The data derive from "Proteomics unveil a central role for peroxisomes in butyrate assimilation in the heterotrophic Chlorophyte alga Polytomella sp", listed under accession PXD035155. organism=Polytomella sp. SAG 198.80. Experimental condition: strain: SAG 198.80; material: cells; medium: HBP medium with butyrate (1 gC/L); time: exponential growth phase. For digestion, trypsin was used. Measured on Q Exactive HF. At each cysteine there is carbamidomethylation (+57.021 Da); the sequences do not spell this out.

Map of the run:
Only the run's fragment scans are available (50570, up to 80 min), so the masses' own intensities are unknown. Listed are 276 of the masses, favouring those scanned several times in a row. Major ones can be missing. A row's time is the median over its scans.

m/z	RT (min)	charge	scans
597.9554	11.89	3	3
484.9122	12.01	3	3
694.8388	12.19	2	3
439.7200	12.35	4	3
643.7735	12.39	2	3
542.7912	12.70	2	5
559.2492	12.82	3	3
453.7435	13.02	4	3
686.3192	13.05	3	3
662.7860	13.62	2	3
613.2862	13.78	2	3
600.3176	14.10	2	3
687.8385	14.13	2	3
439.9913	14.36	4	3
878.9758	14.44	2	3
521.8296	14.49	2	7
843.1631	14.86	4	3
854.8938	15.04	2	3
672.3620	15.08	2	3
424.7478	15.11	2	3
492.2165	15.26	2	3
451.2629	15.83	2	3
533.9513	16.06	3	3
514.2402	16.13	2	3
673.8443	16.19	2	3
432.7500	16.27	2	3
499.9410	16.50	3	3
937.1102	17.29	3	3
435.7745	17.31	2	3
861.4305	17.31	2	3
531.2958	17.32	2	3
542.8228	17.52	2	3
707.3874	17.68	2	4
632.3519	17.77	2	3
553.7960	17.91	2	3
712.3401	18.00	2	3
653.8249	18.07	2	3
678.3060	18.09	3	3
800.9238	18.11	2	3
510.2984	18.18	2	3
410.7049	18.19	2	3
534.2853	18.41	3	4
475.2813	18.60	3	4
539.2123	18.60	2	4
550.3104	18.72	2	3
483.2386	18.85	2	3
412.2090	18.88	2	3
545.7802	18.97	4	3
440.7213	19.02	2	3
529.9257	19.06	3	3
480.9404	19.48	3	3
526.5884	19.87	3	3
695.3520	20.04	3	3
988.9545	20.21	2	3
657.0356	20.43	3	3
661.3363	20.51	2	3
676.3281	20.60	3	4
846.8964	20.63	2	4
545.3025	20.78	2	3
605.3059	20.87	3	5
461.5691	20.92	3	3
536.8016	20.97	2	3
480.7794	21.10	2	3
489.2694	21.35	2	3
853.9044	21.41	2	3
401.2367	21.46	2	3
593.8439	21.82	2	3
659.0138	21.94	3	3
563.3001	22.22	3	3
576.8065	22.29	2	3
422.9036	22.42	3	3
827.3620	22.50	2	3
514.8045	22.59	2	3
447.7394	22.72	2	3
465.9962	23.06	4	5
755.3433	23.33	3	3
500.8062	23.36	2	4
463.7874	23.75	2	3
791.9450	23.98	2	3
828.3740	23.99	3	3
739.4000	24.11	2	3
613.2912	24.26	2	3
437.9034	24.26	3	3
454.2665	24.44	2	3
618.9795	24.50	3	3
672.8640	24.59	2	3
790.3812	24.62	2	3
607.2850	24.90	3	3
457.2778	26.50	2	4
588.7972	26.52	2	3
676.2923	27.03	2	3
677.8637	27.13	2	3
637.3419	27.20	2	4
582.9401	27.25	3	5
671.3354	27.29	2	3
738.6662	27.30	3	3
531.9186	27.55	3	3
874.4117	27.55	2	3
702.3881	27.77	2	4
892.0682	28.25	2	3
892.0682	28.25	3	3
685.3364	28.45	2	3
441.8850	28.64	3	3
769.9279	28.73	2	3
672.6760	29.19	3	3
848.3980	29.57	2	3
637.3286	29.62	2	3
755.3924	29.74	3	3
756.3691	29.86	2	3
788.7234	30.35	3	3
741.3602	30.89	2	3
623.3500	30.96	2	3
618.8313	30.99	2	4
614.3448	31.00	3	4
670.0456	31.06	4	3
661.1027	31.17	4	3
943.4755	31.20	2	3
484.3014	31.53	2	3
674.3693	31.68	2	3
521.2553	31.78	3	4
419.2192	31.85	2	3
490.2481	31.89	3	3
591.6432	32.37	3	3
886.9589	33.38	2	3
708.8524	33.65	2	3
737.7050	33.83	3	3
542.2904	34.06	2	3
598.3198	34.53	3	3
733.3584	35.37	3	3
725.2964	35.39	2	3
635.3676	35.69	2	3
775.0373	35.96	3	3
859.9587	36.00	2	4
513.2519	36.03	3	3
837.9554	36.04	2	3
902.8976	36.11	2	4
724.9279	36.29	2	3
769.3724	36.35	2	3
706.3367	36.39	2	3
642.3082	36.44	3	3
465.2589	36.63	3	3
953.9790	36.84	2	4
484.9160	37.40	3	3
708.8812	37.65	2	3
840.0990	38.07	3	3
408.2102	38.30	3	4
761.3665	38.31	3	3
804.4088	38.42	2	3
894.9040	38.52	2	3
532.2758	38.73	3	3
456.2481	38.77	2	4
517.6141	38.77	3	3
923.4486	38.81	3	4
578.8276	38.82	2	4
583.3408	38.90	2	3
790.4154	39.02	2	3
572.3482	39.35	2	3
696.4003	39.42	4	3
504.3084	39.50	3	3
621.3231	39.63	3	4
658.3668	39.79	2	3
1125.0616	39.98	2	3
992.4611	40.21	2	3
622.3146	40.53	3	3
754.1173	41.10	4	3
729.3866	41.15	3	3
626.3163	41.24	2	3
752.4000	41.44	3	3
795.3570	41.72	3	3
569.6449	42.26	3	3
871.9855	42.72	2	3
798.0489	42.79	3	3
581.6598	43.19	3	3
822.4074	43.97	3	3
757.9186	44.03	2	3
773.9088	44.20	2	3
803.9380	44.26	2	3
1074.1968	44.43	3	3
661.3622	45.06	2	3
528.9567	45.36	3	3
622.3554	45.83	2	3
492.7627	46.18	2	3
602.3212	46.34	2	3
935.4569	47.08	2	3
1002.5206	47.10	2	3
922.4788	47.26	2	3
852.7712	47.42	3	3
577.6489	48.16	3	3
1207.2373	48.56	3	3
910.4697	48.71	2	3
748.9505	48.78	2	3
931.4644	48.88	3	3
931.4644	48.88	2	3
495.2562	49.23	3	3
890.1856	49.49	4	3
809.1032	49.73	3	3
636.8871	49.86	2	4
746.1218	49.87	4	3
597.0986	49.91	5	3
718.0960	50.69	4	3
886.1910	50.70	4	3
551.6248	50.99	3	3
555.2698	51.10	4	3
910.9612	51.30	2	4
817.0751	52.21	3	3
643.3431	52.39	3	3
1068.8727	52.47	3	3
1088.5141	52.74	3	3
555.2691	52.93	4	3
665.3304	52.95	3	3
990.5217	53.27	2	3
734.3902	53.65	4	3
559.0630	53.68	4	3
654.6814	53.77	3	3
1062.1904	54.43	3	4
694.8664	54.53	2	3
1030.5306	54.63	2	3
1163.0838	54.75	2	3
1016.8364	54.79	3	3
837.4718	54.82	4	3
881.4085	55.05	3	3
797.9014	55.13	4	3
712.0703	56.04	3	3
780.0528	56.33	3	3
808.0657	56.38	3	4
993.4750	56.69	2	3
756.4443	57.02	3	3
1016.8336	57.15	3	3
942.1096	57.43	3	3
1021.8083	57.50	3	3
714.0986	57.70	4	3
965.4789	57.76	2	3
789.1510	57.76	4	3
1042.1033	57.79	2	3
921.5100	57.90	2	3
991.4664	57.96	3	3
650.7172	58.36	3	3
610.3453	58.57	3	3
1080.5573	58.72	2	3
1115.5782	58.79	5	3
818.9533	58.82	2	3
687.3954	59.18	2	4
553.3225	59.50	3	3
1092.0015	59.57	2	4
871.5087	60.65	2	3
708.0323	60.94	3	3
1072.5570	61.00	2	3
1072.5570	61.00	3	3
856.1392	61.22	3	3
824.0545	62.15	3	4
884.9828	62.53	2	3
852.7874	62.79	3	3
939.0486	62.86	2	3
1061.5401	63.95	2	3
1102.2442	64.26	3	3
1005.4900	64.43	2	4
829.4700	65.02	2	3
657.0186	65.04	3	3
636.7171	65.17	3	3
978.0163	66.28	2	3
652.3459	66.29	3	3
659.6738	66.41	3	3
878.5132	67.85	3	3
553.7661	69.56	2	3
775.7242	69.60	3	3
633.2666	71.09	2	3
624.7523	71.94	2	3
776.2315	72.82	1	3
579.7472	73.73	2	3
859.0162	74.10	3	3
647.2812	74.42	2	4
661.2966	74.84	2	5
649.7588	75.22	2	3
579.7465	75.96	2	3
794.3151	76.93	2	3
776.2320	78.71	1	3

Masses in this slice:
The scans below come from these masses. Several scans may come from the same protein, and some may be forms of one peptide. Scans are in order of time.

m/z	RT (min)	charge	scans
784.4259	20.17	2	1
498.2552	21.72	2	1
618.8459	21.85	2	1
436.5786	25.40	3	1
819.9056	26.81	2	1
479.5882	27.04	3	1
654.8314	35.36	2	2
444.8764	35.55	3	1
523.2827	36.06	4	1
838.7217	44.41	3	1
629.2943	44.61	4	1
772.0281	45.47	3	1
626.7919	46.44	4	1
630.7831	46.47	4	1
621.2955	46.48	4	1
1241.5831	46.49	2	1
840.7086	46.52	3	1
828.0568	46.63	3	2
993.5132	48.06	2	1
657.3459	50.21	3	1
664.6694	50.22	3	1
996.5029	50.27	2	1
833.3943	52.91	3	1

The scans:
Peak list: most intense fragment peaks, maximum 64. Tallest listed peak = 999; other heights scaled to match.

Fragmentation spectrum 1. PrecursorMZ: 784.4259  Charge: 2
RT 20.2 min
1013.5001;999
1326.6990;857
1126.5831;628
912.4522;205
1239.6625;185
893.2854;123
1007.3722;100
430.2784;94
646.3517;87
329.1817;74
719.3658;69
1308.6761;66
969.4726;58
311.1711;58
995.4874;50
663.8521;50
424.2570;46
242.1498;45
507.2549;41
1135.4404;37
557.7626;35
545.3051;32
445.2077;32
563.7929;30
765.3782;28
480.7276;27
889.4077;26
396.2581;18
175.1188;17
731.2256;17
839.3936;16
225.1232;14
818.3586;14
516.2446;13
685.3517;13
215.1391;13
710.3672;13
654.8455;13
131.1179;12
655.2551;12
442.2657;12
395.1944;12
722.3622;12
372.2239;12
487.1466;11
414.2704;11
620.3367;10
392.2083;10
Marked peaks:
175.1188 y1 +R
430.2784 y4 +AIA
545.3051 y5 +D
646.3517 y6 +T
392.2083 y7^2+ +H
912.4522 y8 +E
1013.5001 y9 +T
507.2549 y9^2+
1126.5831 y10 +I
563.7929 y10^2+
1239.6625 y11 +L
620.3367 y11^2+
1326.6990 y12 +S
663.8521 y12^2+
242.1498 b2 +LQ
329.1817 b3 +S
442.2657 b4 +L
995.4874 y9-H2O
654.8455 y12-H2O^2+
719.3658 y13-NH3^2+
225.1232 b2-NH3
311.1711 b3-H2O
424.2570 b4-H2O
414.2704 a4
215.1391 internal IT
Best match: LQSLITEHTDAIAR, probability 99%
Source protein: methylmalonate-semialdehyde dehydrogenase (CoA acylating) (PPAR00522_LOCUS416, A0A7S0UIT6, Polytomella parva)

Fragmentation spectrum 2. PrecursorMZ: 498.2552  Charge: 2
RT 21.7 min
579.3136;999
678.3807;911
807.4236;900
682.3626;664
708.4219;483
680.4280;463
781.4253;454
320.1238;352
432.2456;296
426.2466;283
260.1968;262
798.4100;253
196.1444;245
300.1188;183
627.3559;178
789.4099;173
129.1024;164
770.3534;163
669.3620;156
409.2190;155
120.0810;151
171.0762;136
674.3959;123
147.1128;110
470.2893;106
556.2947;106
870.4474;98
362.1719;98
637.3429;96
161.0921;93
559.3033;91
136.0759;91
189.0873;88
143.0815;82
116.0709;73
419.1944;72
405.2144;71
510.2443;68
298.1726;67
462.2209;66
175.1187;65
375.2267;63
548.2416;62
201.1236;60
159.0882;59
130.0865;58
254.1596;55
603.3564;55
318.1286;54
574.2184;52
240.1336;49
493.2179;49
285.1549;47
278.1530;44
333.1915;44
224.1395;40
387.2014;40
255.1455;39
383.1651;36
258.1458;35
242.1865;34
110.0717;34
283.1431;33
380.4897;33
Marked peaks:
147.1128 y1 +K
260.1968 y2 +L
375.2267 y3 +D
432.2456 y4 +G
579.3136 y5 +F
678.3807 y6 +V
807.4236 y7 +E
189.0873 b2 +ST
318.1286 b3 +E
129.1024 y1-H2O
130.0865 y1-NH3
242.1865 y2-H2O
789.4099 y7-H2O
171.0762 b2-H2O
300.1188 b3-H2O
161.0921 a2
320.1238 internal FGD
419.1944 internal VFGD
120.0810 imm. F
Best match: STEVFGDLK, probability 99%
Source protein: methylmalonate-semialdehyde dehydrogenase (CoA acylating) (PPAR00522_LOCUS416, A0A7S0UIT6, Polytomella parva)

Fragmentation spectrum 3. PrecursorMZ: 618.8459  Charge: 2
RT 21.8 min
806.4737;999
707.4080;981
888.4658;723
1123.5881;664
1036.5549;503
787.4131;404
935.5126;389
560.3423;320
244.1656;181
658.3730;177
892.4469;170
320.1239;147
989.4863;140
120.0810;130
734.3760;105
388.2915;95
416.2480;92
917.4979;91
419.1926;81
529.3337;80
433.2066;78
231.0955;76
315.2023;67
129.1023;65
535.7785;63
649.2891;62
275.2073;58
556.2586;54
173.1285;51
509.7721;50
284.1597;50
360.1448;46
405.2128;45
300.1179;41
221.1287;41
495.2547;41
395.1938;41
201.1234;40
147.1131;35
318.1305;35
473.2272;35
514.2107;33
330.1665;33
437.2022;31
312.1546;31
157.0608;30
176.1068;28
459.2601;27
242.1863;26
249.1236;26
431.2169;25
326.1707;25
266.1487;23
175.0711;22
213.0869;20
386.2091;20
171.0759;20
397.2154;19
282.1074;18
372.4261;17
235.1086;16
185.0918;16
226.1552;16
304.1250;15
Marked peaks:
147.1131 y1 +K
275.2073 y2 +K
388.2915 y3 +L
560.3423 y5 +GD
707.4080 y6 +F
806.4737 y7 +V
935.5126 y8 +E
1036.5549 y9 +T
1123.5881 y10 +S
201.1234 b2 +LS
431.2169 b4 +TE
734.3760 b7 +VFG
129.1023 y1-H2O
917.4979 y8-H2O
459.2601 y8-H2O^2+
509.7721 y9-H2O^2+
284.1597 b3-H2O
173.1285 a2
213.0869 internal TE-H2O
231.0955 internal TE
242.1863 internal LK
300.1179 internal STE-H2O
312.1546 internal TEV-H2O
318.1305 internal STE
320.1239 internal FGD
330.1665 internal TEV
419.1926 internal VFGD
433.2066 internal EVFG
120.0810 imm. F
Best match: LSTEVFGDLKK, probability 99%
Source protein: methylmalonate-semialdehyde dehydrogenase (CoA acylating) (PPAR00522_LOCUS416, A0A7S0UIT6, Polytomella parva)

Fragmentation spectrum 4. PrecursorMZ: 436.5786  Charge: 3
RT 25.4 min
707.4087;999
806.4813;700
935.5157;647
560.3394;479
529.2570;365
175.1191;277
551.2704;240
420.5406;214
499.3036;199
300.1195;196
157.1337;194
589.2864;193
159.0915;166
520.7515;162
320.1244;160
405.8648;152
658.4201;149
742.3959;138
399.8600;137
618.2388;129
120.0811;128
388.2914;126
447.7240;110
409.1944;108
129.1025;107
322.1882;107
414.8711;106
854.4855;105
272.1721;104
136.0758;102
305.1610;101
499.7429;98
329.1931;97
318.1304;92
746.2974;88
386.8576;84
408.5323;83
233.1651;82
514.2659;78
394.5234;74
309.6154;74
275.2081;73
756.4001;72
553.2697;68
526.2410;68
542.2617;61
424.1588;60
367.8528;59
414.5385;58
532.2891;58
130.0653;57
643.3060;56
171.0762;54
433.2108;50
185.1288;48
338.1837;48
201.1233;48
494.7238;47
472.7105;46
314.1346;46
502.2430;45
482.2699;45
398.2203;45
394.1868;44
Compared with scan 3, this peptide measures about 71.04 Da heavier. The peaks in common include that scan's y2, y3, y5, y6, y7 and y8. Shifted by that mass: scan 3's b4 to 502.2430 (b5 here).
Marked peaks:
275.2081 y2 +KK
388.2914 y3 +L
560.3394 y5 +GD
707.4087 y6 +F
806.4813 y7 +V
935.5157 y8 +E
185.1288 b2 +AL
502.2430 b5 +STE
129.1025 y1-H2O
157.1337 a2
300.1195 internal STE-H2O
318.1304 internal STE
320.1244 internal FGD
433.2108 internal EVFG
120.0811 imm. F
Best match: ALSTEVFGDLKK, probability 99%
Source protein: methylmalonate-semialdehyde dehydrogenase (CoA acylating) (PPAR00522_LOCUS416, A0A7S0UIT6, Polytomella parva)

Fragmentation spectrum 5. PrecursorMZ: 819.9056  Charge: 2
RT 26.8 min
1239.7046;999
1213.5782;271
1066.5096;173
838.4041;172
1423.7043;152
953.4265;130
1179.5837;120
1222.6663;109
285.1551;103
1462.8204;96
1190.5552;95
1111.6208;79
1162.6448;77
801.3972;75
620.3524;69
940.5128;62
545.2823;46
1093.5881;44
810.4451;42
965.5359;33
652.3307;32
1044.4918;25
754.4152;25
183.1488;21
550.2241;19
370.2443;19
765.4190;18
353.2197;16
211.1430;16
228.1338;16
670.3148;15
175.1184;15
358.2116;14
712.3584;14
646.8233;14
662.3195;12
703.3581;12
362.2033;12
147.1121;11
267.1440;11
Marked peaks:
147.1121 y1 +K
652.3307 y5
838.4041 y7 +GE
953.4265 y8 +D
1066.5096 y9 +I
1213.5782 y10 +F
1423.7043 y12 +PI
712.3584 y12^2+
703.3581 y12-H2O^2+
285.1551 a3
358.2116 internal PIF
Best match: NTPIFIDGEFRDSK, probability 99%
Source protein: methylmalonate-semialdehyde dehydrogenase (CoA acylating) (PPAR00522_LOCUS416, A0A7S0UIT6, Polytomella parva)

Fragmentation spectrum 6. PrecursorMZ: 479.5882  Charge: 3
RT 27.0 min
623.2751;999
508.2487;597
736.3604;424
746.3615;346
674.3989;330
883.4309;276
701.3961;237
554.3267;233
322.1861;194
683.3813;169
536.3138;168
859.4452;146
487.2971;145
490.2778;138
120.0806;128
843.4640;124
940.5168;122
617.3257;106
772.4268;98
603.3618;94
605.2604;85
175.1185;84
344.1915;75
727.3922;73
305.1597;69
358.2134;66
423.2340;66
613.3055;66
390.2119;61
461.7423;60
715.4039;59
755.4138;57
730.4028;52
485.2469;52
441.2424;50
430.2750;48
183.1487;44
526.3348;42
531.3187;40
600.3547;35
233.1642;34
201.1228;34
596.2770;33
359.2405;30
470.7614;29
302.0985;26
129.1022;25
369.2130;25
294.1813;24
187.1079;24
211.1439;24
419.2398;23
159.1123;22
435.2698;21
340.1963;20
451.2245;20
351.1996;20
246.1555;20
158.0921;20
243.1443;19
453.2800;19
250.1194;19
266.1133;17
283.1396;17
Marked peaks:
175.1185 y1 +R
322.1861 y2 +F
451.2245 y3 +E
508.2487 y4 +G
623.2751 y5 +D
736.3604 y6 +I
883.4309 y7 +F
243.1443 b2 +KN
344.1915 b3 +T
441.2424 b4 +P
554.3267 b5 +I
701.3961 b6 +F
351.1996 b6^2+
158.0921 y1-NH3
305.1597 y2-NH3
605.2604 y5-H2O
423.2340 b4-H2O
536.3138 b5-H2O
683.3813 b6-H2O
526.3348 a5
183.1487 internal PI-CO
211.1439 internal PI
302.0985 internal DGE
358.2134 internal PIF
120.0806 imm. F
Best match: KNTPIFIDGEFR, probability 99%
Source protein: methylmalonate-semialdehyde dehydrogenase (CoA acylating) (PPAR00522_LOCUS416, A0A7S0UIT6, Polytomella parva)

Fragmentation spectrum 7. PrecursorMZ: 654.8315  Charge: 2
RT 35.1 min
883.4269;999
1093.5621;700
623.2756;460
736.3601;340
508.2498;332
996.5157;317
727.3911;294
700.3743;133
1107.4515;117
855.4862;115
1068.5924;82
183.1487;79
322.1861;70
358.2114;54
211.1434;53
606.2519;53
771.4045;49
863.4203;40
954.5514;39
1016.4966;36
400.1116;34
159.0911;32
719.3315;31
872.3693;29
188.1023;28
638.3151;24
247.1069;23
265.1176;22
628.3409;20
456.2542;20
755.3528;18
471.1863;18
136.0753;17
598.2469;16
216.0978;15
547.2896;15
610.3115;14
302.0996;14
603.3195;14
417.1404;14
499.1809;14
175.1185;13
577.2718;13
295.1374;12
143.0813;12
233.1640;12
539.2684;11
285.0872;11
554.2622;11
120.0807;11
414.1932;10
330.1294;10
Against scan 6, this peptide measures about 128.09 Da lighter. The peaks in common include that scan's y1, y2, y4, y5, y6 and y7. Moved by the same mass: that scan's b3 to 216.0978 (b2 here).
Marked peaks:
175.1185 y1 +R
322.1861 y2 +F
508.2498 y4 +GE
623.2756 y5 +D
736.3601 y6 +I
883.4269 y7 +F
996.5157 y8 +I
1093.5621 y9 +P
547.2896 y9^2+
216.0978 b2 +NT
606.2519 y5-NH3
719.3315 y6-NH3
295.1374 b3-H2O
188.1023 a2
183.1487 internal PI-CO
211.1434 internal PI
302.0996 internal DGE
358.2114 internal PIF
120.0807 imm. F
Best match: NTPIFIDGEFR, probability 99%
Source protein: methylmalonate-semialdehyde dehydrogenase (CoA acylating) (PPAR00522_LOCUS416, A0A7S0UIT6, Polytomella parva)
Further peaks fit a co-eluting peptide: EYADDIWNVKPCRPVV/3 at m/z 654.32, with y6 727.3911, y7 855.4862, y8 954.5514, y9 1068.5924

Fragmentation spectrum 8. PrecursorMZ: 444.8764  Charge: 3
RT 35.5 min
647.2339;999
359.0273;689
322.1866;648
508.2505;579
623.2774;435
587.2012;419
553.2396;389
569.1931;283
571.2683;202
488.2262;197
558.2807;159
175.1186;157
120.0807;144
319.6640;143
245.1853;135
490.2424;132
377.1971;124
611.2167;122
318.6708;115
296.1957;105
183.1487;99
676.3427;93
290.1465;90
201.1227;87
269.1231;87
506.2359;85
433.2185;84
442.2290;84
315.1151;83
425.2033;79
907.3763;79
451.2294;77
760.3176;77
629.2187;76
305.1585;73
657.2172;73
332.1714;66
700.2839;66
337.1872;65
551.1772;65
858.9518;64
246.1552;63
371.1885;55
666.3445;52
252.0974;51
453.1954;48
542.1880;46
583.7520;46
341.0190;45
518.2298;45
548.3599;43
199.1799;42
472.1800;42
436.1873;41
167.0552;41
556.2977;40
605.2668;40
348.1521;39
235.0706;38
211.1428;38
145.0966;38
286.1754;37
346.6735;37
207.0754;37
Against scan 7, this peptide measures about 23.96 Da heavier. Shared peaks include scan 7's y1, y2 and y4. Shifted by that mass: that scan's y5 to 647.2339, y6 to 760.3176.
Marked peaks:
175.1186 y1 +R
322.1866 y2 +F
451.2294 y3 +E
508.2505 y4 +G
647.2339 y5 +D(+23.96)
760.3176 y6 +I
305.1585 y2-NH3
433.2185 y3-H2O
490.2424 y4-H2O
629.2187 y5-H2O
315.1151 y5-H2O^2+
120.0807 imm. F
Best match: NTPIFIDGEFR + an aluminium ion in place of three protons (+23.958 Da) (site open), probability 90%
Source protein: methylmalonate-semialdehyde dehydrogenase (CoA acylating) (PPAR00522_LOCUS416, A0A7S0UIT6, Polytomella parva)

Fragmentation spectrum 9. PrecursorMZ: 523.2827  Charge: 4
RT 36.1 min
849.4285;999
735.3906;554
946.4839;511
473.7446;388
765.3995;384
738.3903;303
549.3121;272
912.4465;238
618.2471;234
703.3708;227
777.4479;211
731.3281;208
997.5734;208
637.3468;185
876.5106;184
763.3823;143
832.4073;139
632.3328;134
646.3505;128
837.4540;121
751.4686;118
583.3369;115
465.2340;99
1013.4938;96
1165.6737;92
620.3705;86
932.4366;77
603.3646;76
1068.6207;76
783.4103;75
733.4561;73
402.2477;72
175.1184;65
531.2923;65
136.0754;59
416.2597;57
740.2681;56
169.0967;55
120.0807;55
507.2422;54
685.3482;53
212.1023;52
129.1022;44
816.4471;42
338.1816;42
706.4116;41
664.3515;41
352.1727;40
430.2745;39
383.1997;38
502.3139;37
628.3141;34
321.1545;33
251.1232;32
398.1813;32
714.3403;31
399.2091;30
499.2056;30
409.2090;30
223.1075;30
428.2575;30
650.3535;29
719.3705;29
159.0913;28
Marked peaks:
175.1184 y1 +R
430.2745 y4 +AIA
646.3505 y6 +TD
783.4103 y7 +H
912.4465 y8 +E
1013.4938 y9 +T
765.3995 y7-H2O
383.1997 y7-H2O^2+
719.3705 y13-NH3^2+
120.0807 imm. F
Best match: VM(+15.99)FKLQSLITEHTDAIAR at M+1, probability 85%
Source protein: methylmalonate-semialdehyde dehydrogenase (CoA acylating) (PPAR00522_LOCUS416, A0A7S0UIT6, Polytomella parva)

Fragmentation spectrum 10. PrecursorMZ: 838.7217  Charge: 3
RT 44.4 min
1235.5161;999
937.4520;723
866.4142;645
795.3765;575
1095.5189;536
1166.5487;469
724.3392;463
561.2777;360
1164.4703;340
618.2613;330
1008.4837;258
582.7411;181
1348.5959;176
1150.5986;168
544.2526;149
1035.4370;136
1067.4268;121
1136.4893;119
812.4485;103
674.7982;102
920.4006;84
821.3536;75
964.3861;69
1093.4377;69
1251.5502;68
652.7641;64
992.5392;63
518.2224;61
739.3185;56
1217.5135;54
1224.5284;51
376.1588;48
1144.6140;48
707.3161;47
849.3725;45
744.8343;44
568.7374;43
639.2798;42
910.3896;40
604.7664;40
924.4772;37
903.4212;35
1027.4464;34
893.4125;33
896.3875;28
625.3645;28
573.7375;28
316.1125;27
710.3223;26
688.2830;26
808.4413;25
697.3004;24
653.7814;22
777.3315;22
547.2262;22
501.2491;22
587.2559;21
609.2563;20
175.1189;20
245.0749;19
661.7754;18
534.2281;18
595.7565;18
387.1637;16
Marked peaks:
175.1189 y1 +R
561.2777 y4 +PAW(+31.99)
724.3392 y5 +Y
795.3765 y6 +A
866.4142 y7 +A
937.4520 y8 +A
1008.4837 y9 +A
1095.5189 y10 +S
1166.5487 y11 +A
920.4006 b9
1035.4370 b10 +D
518.2224 b10^2+
1164.4703 b11 +E
582.7411 b11^2+
1235.5161 b12 +A
618.2613 b12^2+
1348.5959 b13 +I
674.7982 b13^2+
710.3223 b14^2+ +A
376.1588 y2-NH3
544.2526 y4-NH3
707.3161 y5-NH3
903.4212 y17-NH3^2+
587.2559 b6-H2O
573.7375 b11-H2O^2+
1217.5135 b12-H2O
609.2563 b12-H2O^2+
744.8343 b15-H2O^2+
1136.4893 a11
245.0749 internal DE
316.1125 internal DEA
387.1637 internal PAW(+31.99)
534.2281 internal PHSPD
Best match: APHSPDSEVDEAIASAAAAYPAW(+31.99)R, probability 90%
Source protein: methylmalonate-semialdehyde dehydrogenase (CoA acylating) (PPAR00522_LOCUS416, A0A7S0UIT6, Polytomella parva)

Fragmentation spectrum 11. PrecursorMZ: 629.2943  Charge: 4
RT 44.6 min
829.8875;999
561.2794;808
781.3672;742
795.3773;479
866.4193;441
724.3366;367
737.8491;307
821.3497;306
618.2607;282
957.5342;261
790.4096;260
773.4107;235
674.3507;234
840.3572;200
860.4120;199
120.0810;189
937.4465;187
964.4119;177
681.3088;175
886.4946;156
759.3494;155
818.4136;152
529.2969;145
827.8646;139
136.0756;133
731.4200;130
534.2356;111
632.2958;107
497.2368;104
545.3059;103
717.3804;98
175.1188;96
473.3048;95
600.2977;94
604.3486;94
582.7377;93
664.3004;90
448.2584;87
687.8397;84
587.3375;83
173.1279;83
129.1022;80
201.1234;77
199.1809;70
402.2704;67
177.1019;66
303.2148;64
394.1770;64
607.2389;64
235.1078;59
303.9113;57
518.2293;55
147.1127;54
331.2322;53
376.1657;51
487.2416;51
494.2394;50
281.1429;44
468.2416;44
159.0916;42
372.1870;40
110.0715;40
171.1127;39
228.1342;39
Marked peaks:
175.1188 y1 +R
561.2794 y4 +PAW(+31.99)
281.1429 y4^2+
724.3366 y5 +Y
795.3773 y6 +A
866.4193 y7 +A
937.4465 y8 +A
821.3497 b8
518.2293 b10^2+ +VD
582.7377 b11^2+ +E
618.2607 b12^2+ +A
376.1657 y2-NH3
110.0715 imm. H
136.0756 imm. Y
159.0916 imm. W
Best match: APHSPDSEVDEAIASAAAAYPAW(+31.99)R, probability 40%
Source protein: methylmalonate-semialdehyde dehydrogenase (CoA acylating) (PPAR00522_LOCUS416, A0A7S0UIT6, Polytomella parva), if the peptide is right

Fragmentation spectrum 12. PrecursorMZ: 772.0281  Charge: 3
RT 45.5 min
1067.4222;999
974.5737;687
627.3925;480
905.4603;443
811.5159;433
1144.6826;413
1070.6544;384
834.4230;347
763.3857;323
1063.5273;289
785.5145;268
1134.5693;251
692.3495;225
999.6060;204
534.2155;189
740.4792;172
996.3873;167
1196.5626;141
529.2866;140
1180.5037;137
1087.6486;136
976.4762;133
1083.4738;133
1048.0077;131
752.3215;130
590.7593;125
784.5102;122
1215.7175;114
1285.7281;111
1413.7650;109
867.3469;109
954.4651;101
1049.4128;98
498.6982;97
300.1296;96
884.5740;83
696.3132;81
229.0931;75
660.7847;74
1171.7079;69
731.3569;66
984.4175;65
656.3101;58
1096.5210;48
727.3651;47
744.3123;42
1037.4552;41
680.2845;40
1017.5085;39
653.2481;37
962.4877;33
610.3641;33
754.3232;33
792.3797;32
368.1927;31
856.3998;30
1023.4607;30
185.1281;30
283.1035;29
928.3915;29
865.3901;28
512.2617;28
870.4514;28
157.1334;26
Marked peaks:
529.2866 y4
692.3495 y5 +Y
763.3857 y6 +A
834.4230 y7 +A
905.4603 y8 +A
1063.5273 y10 +SA
1134.5693 y11 +A
653.2481 b6
752.3215 b7 +V
867.3469 b8 +D
996.3873 b9 +E
498.6982 b9^2+
1067.4222 b10 +A
534.2155 b10^2+
1180.5037 b11 +I
590.7593 b11^2+
512.2617 y4-NH3
1049.4128 b10-H2O
660.7847 b13-H2O^2+
157.1334 internal AI-CO
185.1281 internal AI
Best match: HSPDSEVDEAIASAAAAYPAWR, probability 99%
Source protein: methylmalonate-semialdehyde dehydrogenase (CoA acylating) (PPAR00522_LOCUS416, A0A7S0UIT6, Polytomella parva)

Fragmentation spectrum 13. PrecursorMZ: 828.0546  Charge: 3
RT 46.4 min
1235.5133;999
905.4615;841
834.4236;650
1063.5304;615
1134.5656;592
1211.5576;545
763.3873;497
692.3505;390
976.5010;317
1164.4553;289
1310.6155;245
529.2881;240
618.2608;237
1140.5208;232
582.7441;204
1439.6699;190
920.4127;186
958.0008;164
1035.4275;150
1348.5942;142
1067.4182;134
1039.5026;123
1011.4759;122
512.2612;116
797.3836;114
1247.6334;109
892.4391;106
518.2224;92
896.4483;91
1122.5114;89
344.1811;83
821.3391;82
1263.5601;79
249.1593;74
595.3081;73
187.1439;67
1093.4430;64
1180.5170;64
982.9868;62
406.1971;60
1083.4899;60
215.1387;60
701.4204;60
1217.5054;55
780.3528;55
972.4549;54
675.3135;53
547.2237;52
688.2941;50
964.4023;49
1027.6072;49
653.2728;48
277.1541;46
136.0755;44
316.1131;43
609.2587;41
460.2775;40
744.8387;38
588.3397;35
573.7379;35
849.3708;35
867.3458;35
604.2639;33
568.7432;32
Relative to scan 10, this peptide measures about 32.00 Da lighter. The peaks in common include that scan's b9, b10, b10^2+, b11^2+, b12, b12^2+ and b13. Moved by the same mass: scan 10's y4 to 529.2881, y5 to 692.3505, y6 to 763.3873, y7 to 834.4236, y8 to 905.4615.
Marked peaks:
529.2881 y4
692.3505 y5 +Y
763.3873 y6 +A
834.4236 y7 +A
905.4615 y8 +A
976.5010 y9 +A
1063.5304 y10 +S
1134.5656 y11 +A
821.3391 b8
920.4127 b9 +V
1035.4275 b10 +D
518.2224 b10^2+
582.7441 b11^2+ +E
1235.5133 b12 +A
618.2608 b12^2+
1348.5942 b13 +I
512.2612 y4-NH3
573.7379 b11-H2O^2+
1217.5054 b12-H2O
609.2587 b12-H2O^2+
744.8387 b15-H2O^2+
780.3528 b16-H2O^2+
316.1131 internal DEA
136.0755 imm. Y
Best match: APHSPDSEVDEAIASAAAAYPAWR, probability 99%
Source protein: methylmalonate-semialdehyde dehydrogenase (CoA acylating) (PPAR00522_LOCUS416, A0A7S0UIT6, Polytomella parva)

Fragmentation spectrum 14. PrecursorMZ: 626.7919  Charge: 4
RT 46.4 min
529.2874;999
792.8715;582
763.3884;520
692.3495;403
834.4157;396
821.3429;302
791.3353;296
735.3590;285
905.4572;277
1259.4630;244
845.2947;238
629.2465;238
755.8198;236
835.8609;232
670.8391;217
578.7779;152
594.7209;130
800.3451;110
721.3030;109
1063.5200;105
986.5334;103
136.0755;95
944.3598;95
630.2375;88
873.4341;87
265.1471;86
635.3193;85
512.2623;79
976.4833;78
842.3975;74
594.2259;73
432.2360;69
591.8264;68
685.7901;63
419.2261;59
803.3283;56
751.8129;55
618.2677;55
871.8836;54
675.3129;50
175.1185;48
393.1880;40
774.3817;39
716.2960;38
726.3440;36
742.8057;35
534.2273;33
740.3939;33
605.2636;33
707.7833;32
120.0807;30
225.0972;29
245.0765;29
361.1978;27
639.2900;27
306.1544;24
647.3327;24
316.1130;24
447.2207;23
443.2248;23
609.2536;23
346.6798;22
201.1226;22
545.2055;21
Marked peaks: -
Best match: no peptide assigned

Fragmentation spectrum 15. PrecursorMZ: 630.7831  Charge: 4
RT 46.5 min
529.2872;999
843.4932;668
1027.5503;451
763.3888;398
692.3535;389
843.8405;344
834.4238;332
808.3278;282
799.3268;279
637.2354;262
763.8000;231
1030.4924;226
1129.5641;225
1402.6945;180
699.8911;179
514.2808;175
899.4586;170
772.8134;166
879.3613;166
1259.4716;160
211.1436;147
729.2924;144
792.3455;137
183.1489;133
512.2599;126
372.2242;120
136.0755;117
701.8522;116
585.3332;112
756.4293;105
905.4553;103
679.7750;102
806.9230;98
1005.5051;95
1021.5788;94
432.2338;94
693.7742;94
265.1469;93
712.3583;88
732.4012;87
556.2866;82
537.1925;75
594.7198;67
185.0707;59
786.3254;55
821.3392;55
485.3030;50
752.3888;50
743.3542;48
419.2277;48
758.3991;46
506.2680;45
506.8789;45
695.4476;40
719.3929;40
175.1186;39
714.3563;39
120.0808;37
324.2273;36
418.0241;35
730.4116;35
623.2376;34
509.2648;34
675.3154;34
Compared with scan 13, the neutral mass is about 37.96 Da heavier. Recurring here: scan 13's b8, y4, y5, y6, y7 and y8. Moved by the same mass, divided by the ion's charge: that scan's b12^2+ to 637.2354.
Marked peaks:
175.1186 y1 +R
432.2338 y3 +AW
529.2872 y4 +P
265.1469 y4^2+
692.3535 y5 +Y
763.3888 y6 +A
834.4238 y7 +A
905.4553 y8 +A
821.3392 b8
637.2354 b12^2+
693.7742 b13^2+ +I
729.2924 b14^2+ +A
772.8134 b15^2+ +S
808.3278 b16^2+ +A
843.8405 b17^2+ +A
879.3613 b18^2+ +A
512.2599 y4-NH3
675.3154 y5-NH3
792.3455 y15-NH3^2+
763.8000 b15-H2O^2+
799.3268 b16-H2O^2+
136.0755 imm. Y
Best match: APHSPDSEVDEAIASAAAAYPAWR and a calcium ion in place of two protons (+37.947 Da), position not fixed by the fragments, probability 90%
Source protein: methylmalonate-semialdehyde dehydrogenase (CoA acylating) (PPAR00522_LOCUS416, A0A7S0UIT6, Polytomella parva)

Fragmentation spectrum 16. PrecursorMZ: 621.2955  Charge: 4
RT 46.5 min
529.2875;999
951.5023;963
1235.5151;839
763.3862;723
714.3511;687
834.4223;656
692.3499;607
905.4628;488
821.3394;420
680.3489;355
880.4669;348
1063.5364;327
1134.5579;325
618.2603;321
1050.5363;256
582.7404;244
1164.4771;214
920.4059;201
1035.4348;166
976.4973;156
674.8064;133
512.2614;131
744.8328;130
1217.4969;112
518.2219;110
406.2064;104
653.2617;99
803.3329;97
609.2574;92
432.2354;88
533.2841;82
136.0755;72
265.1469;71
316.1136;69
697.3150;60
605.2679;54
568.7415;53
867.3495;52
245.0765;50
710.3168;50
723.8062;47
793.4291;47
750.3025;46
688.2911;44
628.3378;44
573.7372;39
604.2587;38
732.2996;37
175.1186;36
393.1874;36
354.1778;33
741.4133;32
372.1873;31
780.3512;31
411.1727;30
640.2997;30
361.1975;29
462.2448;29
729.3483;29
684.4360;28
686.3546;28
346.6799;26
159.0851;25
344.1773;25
The same neutral mass as scan 13, at another charge and at about the same time. The peaks in common include that scan's y4, y5, y6, y7, y8, y9, y10 and y11.
Marked peaks:
175.1186 y1 +R
361.1975 y2 +W
432.2354 y3 +A
529.2875 y4 +P
265.1469 y4^2+
692.3499 y5 +Y
346.6799 y5^2+
763.3862 y6 +A
834.4223 y7 +A
905.4628 y8 +A
976.4973 y9 +A
1063.5364 y10 +S
1134.5579 y11 +A
393.1874 b4
605.2679 b6 +PD
821.3394 b8 +SE
411.1727 b8^2+
920.4059 b9 +V
1035.4348 b10 +D
518.2219 b10^2+
1164.4771 b11 +E
582.7404 b11^2+
1235.5151 b12 +A
618.2603 b12^2+
674.8064 b13^2+ +I
710.3168 b14^2+ +A
512.2614 y4-NH3
803.3329 b8-H2O
573.7372 b11-H2O^2+
1217.4969 b12-H2O
609.2574 b12-H2O^2+
744.8328 b15-H2O^2+
780.3512 b16-H2O^2+
245.0765 internal DE
316.1136 internal DEA
136.0755 imm. Y
Best match: APHSPDSEVDEAIASAAAAYPAWR, probability 99%
Source protein: methylmalonate-semialdehyde dehydrogenase (CoA acylating) (PPAR00522_LOCUS416, A0A7S0UIT6, Polytomella parva)

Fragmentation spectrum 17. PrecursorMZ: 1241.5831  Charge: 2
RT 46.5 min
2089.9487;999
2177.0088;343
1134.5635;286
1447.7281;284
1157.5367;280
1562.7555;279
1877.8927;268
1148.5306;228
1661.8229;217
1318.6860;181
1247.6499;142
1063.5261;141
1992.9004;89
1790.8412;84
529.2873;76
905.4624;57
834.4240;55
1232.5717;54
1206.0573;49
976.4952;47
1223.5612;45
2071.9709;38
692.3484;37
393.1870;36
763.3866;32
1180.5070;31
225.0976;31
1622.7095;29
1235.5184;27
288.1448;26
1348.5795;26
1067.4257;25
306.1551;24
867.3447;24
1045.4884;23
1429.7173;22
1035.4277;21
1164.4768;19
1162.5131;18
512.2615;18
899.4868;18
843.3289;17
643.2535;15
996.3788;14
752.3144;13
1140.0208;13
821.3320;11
Same neutral mass as scan 16, in a different charge state and at about the same time. The peaks in common include that scan's y4, y5, y6, y7, y8, y9, y10 and y11.
Marked peaks:
529.2873 y4
692.3484 y5 +Y
763.3866 y6 +A
834.4240 y7 +A
905.4624 y8 +A
976.4952 y9 +A
1063.5261 y10 +S
1134.5635 y11 +A
1247.6499 y12 +I
1318.6860 y13 +A
1447.7281 y14 +E
1562.7555 y15 +D
1661.8229 y16 +V
1877.8927 y18 +SE
1045.4884 y20^2+ +PD
2177.0088 y21 +S
1157.5367 y22^2+ +H
1206.0573 y23^2+ +P
306.1551 b3 +APH
393.1870 b4 +S
821.3320 b8
1035.4277 b10 +VD
1164.4768 b11 +E
1235.5184 b12 +A
512.2615 y4-NH3
1429.7173 y14-H2O
2071.9709 y20-H2O
1148.5306 y22-H2O^2+
288.1448 b3-H2O
1232.5717 prec-H2O^2+
225.0976 internal HS
643.2535 internal PDSEVD
Best match: APHSPDSEVDEAIASAAAAYPAWR, probability 99%
Source protein: methylmalonate-semialdehyde dehydrogenase (CoA acylating) (PPAR00522_LOCUS416, A0A7S0UIT6, Polytomella parva)

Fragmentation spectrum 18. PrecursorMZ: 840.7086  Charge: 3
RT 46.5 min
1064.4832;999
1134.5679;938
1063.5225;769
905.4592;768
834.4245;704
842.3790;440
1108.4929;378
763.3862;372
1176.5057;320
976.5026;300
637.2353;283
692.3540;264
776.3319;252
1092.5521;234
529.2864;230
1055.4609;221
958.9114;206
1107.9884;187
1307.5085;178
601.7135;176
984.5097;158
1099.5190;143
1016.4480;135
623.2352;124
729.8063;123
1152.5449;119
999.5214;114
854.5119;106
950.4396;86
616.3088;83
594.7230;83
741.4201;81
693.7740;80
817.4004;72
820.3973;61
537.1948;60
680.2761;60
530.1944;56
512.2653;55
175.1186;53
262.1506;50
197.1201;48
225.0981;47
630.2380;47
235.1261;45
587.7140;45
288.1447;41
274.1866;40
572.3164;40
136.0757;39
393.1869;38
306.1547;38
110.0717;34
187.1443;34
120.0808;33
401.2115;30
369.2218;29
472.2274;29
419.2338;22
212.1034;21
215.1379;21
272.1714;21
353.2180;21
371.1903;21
Same neutral mass as scan 15, at another charge and at about the same time. A modification may sit on another residue here, which would move the fragments between the two sites. Shared peaks include that scan's b12^2+, b13^2+, y1, y4, y5, y6, y7 and y8.
Marked peaks:
175.1186 y1 +R
529.2864 y4 +PAW
692.3540 y5 +Y
763.3862 y6 +A
834.4245 y7 +A
905.4592 y8 +A
976.5026 y9 +A
1063.5225 y10 +S
1134.5679 y11 +A
1107.9884 y21^2+
1176.5057 y22^2+ +H
306.1547 b3 +APH
393.1869 b4 +S
537.1948 b10^2+
601.7135 b11^2+ +E
637.2353 b12^2+ +A
693.7740 b13^2+ +I
512.2653 y4-NH3
817.4004 y7-NH3
1055.4609 y20-H2O^2+
288.1447 b3-H2O
472.2274 b5-H2O
225.0981 internal HS
110.0717 imm. H
136.0757 imm. Y
1108.4929 y21^2+ isotope
Best match: APHSPDSEVDEAIASAAAAYPAWR + a calcium ion in place of two protons (+37.947 Da) (site open), probability 90%
Source protein: methylmalonate-semialdehyde dehydrogenase (CoA acylating) (PPAR00522_LOCUS416, A0A7S0UIT6, Polytomella parva)

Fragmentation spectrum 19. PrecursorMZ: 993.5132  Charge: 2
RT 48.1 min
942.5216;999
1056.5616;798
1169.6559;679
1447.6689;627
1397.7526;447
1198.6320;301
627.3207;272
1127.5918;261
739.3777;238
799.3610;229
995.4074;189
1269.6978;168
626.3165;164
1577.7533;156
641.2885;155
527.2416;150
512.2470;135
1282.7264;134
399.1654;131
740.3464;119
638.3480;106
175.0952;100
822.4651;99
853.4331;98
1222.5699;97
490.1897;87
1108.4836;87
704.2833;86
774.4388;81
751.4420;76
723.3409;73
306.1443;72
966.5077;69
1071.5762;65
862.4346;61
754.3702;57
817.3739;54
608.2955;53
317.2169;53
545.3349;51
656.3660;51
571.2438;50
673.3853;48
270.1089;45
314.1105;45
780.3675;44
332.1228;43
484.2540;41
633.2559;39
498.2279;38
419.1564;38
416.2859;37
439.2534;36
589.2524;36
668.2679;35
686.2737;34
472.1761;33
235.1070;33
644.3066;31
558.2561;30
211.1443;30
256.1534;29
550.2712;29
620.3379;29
Marked peaks:
317.2169 y3 +LGK
416.2859 y4 +V
545.3349 y5 +E
673.3853 y6 +Q
774.4388 y7 +T
942.5216 y9 +PA
1056.5616 y10 +N
1169.6559 y11 +I
1282.7264 y12 +I
1397.7526 y13 +D
490.1897 b4
589.2524 b5 +V
704.2833 b6 +D
817.3739 b7 +I
656.3660 y6-NH3
270.1089 b3-H2O
472.1761 b4-H2O
571.2438 b5-H2O
686.2737 b6-H2O
799.3610 b7-H2O
314.1105 internal EW(+15.99)-H2O
332.1228 internal EW(+15.99)
419.1564 internal SEW(+15.99)
527.2416 internal PATQE
Best match: ASEW(+15.99)VDIINPATQEVLGK, probability 75%
Source protein: methylmalonate-semialdehyde dehydrogenase (CoA acylating) (PPAR00522_LOCUS416, A0A7S0UIT6, Polytomella parva), if the peptide is right

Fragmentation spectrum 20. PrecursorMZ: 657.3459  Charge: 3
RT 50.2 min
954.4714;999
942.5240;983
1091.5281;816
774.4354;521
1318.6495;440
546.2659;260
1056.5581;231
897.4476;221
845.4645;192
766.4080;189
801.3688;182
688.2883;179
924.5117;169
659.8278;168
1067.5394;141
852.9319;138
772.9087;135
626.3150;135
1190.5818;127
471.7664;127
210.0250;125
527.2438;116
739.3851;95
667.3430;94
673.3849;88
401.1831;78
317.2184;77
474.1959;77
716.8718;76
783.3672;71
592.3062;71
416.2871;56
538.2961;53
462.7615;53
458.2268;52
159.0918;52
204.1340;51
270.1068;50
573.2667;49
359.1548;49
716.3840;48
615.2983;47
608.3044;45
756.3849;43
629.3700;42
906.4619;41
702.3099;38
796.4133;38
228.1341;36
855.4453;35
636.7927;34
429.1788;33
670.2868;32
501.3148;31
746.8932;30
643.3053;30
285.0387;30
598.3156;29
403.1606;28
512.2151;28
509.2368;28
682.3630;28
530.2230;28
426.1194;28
Marked peaks:
204.1340 y2 +GK
317.2184 y3 +L
416.2871 y4 +V
673.3849 y6 +QE
774.4354 y7 +T
845.4645 y8 +A
942.5240 y9 +P
471.7664 y9^2+
1056.5581 y10 +N
474.1959 b4
573.2667 b5 +V
688.2883 b6 +D
801.3688 b7 +I
924.5117 y9-H2O
462.7615 y9-H2O^2+
270.1068 b3-H2O
670.2868 b6-H2O
783.3672 b7-H2O
359.1548 internal TQE
401.1831 internal WVD
403.1606 internal SEW
458.2268 internal TQEV
527.2438 internal PATQE
530.2230 internal EWVD
626.3150 internal PATQEV
159.0918 imm. W
Best match: ASEWVDIINPATQEVLGK, probability 99%
Source protein: methylmalonate-semialdehyde dehydrogenase (CoA acylating) (PPAR00522_LOCUS416, A0A7S0UIT6, Polytomella parva)

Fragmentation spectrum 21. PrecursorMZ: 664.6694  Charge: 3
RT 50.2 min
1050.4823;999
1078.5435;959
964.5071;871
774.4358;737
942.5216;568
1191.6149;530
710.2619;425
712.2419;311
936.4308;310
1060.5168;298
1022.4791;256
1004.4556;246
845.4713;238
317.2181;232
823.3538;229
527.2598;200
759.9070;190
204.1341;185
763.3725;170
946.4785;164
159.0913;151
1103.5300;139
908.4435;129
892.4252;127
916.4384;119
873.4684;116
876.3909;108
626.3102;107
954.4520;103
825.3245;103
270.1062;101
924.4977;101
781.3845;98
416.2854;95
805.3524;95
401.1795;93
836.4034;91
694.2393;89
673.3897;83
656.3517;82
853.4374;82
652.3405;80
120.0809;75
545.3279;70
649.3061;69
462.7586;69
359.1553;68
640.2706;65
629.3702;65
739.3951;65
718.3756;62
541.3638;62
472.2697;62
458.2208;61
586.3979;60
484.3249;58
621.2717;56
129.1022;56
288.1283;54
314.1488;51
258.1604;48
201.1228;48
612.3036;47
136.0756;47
Relative to scan 20, the neutral mass is about 21.97 Da heavier. Shared peaks include scan 20's y2, y3, y4, y6, y7, y8 and y9. Shifted by that mass: that scan's b6 to 710.2619, b7 to 823.3538.
Marked peaks:
204.1341 y2 +GK
317.2181 y3 +L
416.2854 y4 +V
545.3279 y5 +E
673.3897 y6 +Q
774.4358 y7 +T
845.4713 y8 +A
942.5216 y9 +P
759.9070 y14^2+
710.2619 b6
823.3538 b7 +I
936.4308 b8 +I
1050.4823 b9 +N
129.1022 y1-H2O
656.3517 y6-NH3
924.4977 y9-H2O
462.7586 y9-H2O^2+
270.1062 b3-H2O
805.3524 b7-H2O
908.4435 a8
359.1553 internal TQE
458.2208 internal TQEV
626.3102 internal PATQEV
159.0913 imm. W
Best match: ASEWVDIINPATQEVLGK, carrying a sodium ion in place of a proton (+21.982 Da) at an undetermined site, probability 90%
Source protein: methylmalonate-semialdehyde dehydrogenase (CoA acylating) (PPAR00522_LOCUS416, A0A7S0UIT6, Polytomella parva)

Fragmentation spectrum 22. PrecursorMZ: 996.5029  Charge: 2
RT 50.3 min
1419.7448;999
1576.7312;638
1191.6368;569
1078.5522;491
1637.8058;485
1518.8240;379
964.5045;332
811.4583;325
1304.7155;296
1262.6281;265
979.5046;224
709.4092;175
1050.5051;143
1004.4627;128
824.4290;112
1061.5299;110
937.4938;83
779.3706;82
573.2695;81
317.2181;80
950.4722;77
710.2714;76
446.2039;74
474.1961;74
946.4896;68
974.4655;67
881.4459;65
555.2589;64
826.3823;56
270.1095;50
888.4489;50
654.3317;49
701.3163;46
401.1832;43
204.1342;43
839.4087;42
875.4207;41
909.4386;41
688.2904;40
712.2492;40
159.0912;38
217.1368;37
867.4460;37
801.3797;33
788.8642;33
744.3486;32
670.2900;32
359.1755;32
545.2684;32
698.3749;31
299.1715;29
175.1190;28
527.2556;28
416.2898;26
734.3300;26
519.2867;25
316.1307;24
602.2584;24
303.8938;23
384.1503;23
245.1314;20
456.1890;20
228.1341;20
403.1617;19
Same neutral mass as scan 21, in a different charge state and at about the same time. A modification may sit on another residue here, which would move the fragments between the two sites. Shared peaks include that scan's y2, y3 and y4.
Marked peaks:
204.1342 y2 +GK
317.2181 y3 +L
416.2898 y4 +V
867.4460 y8
964.5045 y9 +P
1078.5522 y10 +N
1191.6368 y11 +I
1304.7155 y12 +I
1419.7448 y13 +D
1518.8240 y14 +V
474.1961 b4
573.2695 b5 +V
688.2904 b6 +D
801.3797 b7 +I
1576.7312 b14
946.4896 y9-H2O
1061.5299 y10-NH3
270.1095 b3-H2O
456.1890 b4-H2O
555.2589 b5-H2O
670.2900 b6-H2O
446.2039 a4
545.2684 a5
228.1341 internal IN
316.1307 internal EW
401.1832 internal WVD
403.1617 internal SEW
159.0912 imm. W
Best match: ASEWVDIINPATQEVLGK plus a sodium ion in place of a proton (+21.982 Da), site not determined, probability 90%
Source protein: methylmalonate-semialdehyde dehydrogenase (CoA acylating) (PPAR00522_LOCUS416, A0A7S0UIT6, Polytomella parva)

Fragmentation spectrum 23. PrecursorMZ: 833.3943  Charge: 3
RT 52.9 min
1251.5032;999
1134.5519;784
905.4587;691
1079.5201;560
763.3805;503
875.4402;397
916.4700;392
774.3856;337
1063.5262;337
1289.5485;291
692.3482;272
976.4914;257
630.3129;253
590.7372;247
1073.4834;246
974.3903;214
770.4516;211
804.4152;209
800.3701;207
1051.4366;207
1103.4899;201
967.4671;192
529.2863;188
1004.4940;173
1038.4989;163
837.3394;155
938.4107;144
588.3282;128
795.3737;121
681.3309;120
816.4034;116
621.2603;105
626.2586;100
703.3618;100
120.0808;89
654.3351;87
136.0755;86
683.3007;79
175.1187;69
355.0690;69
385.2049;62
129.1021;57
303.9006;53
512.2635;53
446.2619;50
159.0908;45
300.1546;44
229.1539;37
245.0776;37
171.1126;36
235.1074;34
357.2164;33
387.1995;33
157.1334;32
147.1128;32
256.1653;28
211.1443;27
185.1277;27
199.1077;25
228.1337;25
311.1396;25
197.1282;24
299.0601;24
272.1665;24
Marked peaks:
175.1187 y1 +R
529.2863 y4 +PAW
692.3482 y5 +Y
763.3805 y6 +A
905.4587 y8 +AA
976.4914 y9 +A
1063.5262 y10 +S
1134.5519 y11 +A
621.2603 b6
311.1396 b6^2+
837.3394 b8 +SE
1051.4366 b10 +VD
590.7372 b11^2+ +E
1251.5032 b12 +A
626.2586 b12^2+
512.2635 y4-NH3
157.1334 internal AI-CO
185.1277 internal AI
235.1074 internal AY
245.0776 internal DE
256.1653 internal AIA
385.2049 internal EAIA
136.0755 imm. Y
159.0908 imm. W
Best match: APH(+15.99)SPDSEVDEAIASAAAAYPAWR, probability 25% or AP(+15.99)HSPDSEVDEAIASAAAAYPAWR, probability 25% or APHSP(+15.99)DSEVDEAIASAAAAYPAWR, probability 25%
The site of the modification is ambiguous.
Source protein: methylmalonate-semialdehyde dehydrogenase (CoA acylating) (PPAR00522_LOCUS416, A0A7S0UIT6, Polytomella parva), if the peptide is right

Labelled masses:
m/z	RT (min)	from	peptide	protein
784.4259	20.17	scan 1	LQSLITEHTDAIAR	methylmalonate-semialdehyde dehydrogenase (CoA acylating) (A0A7S0UIT6)
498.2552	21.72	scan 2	STEVFGDLK	methylmalonate-semialdehyde dehydrogenase (CoA acylating) (A0A7S0UIT6)
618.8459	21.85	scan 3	LSTEVFGDLKK	methylmalonate-semialdehyde dehydrogenase (CoA acylating) (A0A7S0UIT6)
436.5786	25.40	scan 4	ALSTEVFGDLKK	methylmalonate-semialdehyde dehydrogenase (CoA acylating) (A0A7S0UIT6)
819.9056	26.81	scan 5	NTPIFIDGEFRDSK	methylmalonate-semialdehyde dehydrogenase (CoA acylating) (A0A7S0UIT6)
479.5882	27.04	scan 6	KNTPIFIDGEFR	methylmalonate-semialdehyde dehydrogenase (CoA acylating) (A0A7S0UIT6)
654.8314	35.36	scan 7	NTPIFIDGEFR	methylmalonate-semialdehyde dehydrogenase (CoA acylating) (A0A7S0UIT6)
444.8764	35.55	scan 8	NTPIFIDGEFR + an aluminium ion in place of three protons (+23.958 Da) (site open)	methylmalonate-semialdehyde dehydrogenase (CoA acylating) (A0A7S0UIT6)
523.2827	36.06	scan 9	VM(+15.99)FKLQSLITEHTDAIAR at M+1	methylmalonate-semialdehyde dehydrogenase (CoA acylating) (A0A7S0UIT6)
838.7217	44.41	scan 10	APHSPDSEVDEAIASAAAAYPAW(+31.99)R	methylmalonate-semialdehyde dehydrogenase (CoA acylating) (A0A7S0UIT6)
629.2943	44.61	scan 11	APHSPDSEVDEAIASAAAAYPAW(+31.99)R (only a guess)	methylmalonate-semialdehyde dehydrogenase (CoA acylating) (A0A7S0UIT6), if the peptide is right
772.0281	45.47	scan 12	HSPDSEVDEAIASAAAAYPAWR	methylmalonate-semialdehyde dehydrogenase (CoA acylating) (A0A7S0UIT6)
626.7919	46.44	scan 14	no label	-
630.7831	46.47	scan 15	APHSPDSEVDEAIASAAAAYPAWR with a calcium ion in place of two protons (+37.947 Da) (unlocalised)	methylmalonate-semialdehyde dehydrogenase (CoA acylating) (A0A7S0UIT6)
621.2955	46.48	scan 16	APHSPDSEVDEAIASAAAAYPAWR	methylmalonate-semialdehyde dehydrogenase (CoA acylating) (A0A7S0UIT6)
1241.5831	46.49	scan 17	APHSPDSEVDEAIASAAAAYPAWR	methylmalonate-semialdehyde dehydrogenase (CoA acylating) (A0A7S0UIT6)
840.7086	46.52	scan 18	APHSPDSEVDEAIASAAAAYPAWR with a calcium ion in place of two protons (+37.947 Da) (unlocalised)	methylmalonate-semialdehyde dehydrogenase (CoA acylating) (A0A7S0UIT6)
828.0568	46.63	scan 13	APHSPDSEVDEAIASAAAAYPAWR	methylmalonate-semialdehyde dehydrogenase (CoA acylating) (A0A7S0UIT6)
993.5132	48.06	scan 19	ASEW(+15.99)VDIINPATQEVLGK (uncertain)	methylmalonate-semialdehyde dehydrogenase (CoA acylating) (A0A7S0UIT6), if the peptide is right
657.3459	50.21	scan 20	ASEWVDIINPATQEVLGK	methylmalonate-semialdehyde dehydrogenase (CoA acylating) (A0A7S0UIT6)
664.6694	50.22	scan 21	ASEWVDIINPATQEVLGK + a sodium ion in place of a proton (+21.982 Da) (site open)	methylmalonate-semialdehyde dehydrogenase (CoA acylating) (A0A7S0UIT6)
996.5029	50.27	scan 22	ASEWVDIINPATQEVLGK with a sodium ion in place of a proton (+21.982 Da) (unlocalised)	methylmalonate-semialdehyde dehydrogenase (CoA acylating) (A0A7S0UIT6)
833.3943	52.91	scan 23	APH(+15.99)SPDSEVDEAIASAAAAYPAWR (only a guess)	methylmalonate-semialdehyde dehydrogenase (CoA acylating) (A0A7S0UIT6), if the peptide is right

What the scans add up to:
- Scans 1, 2, 3, 4, 5, 6, 7, 8, 9, 10, 12, 13, 15, 16, 17, 18, 20, 21 and 22: 11 peptides of methylmalonate-semialdehyde dehydrogenase (CoA acylating) (PPAR00522_LOCUS416, A0A7S0UIT6, Polytomella parva). These scans cover residues 27-38, 40-96 and 106-123 of its 574 residues. Scans 11, 19 and 23 may belong here too.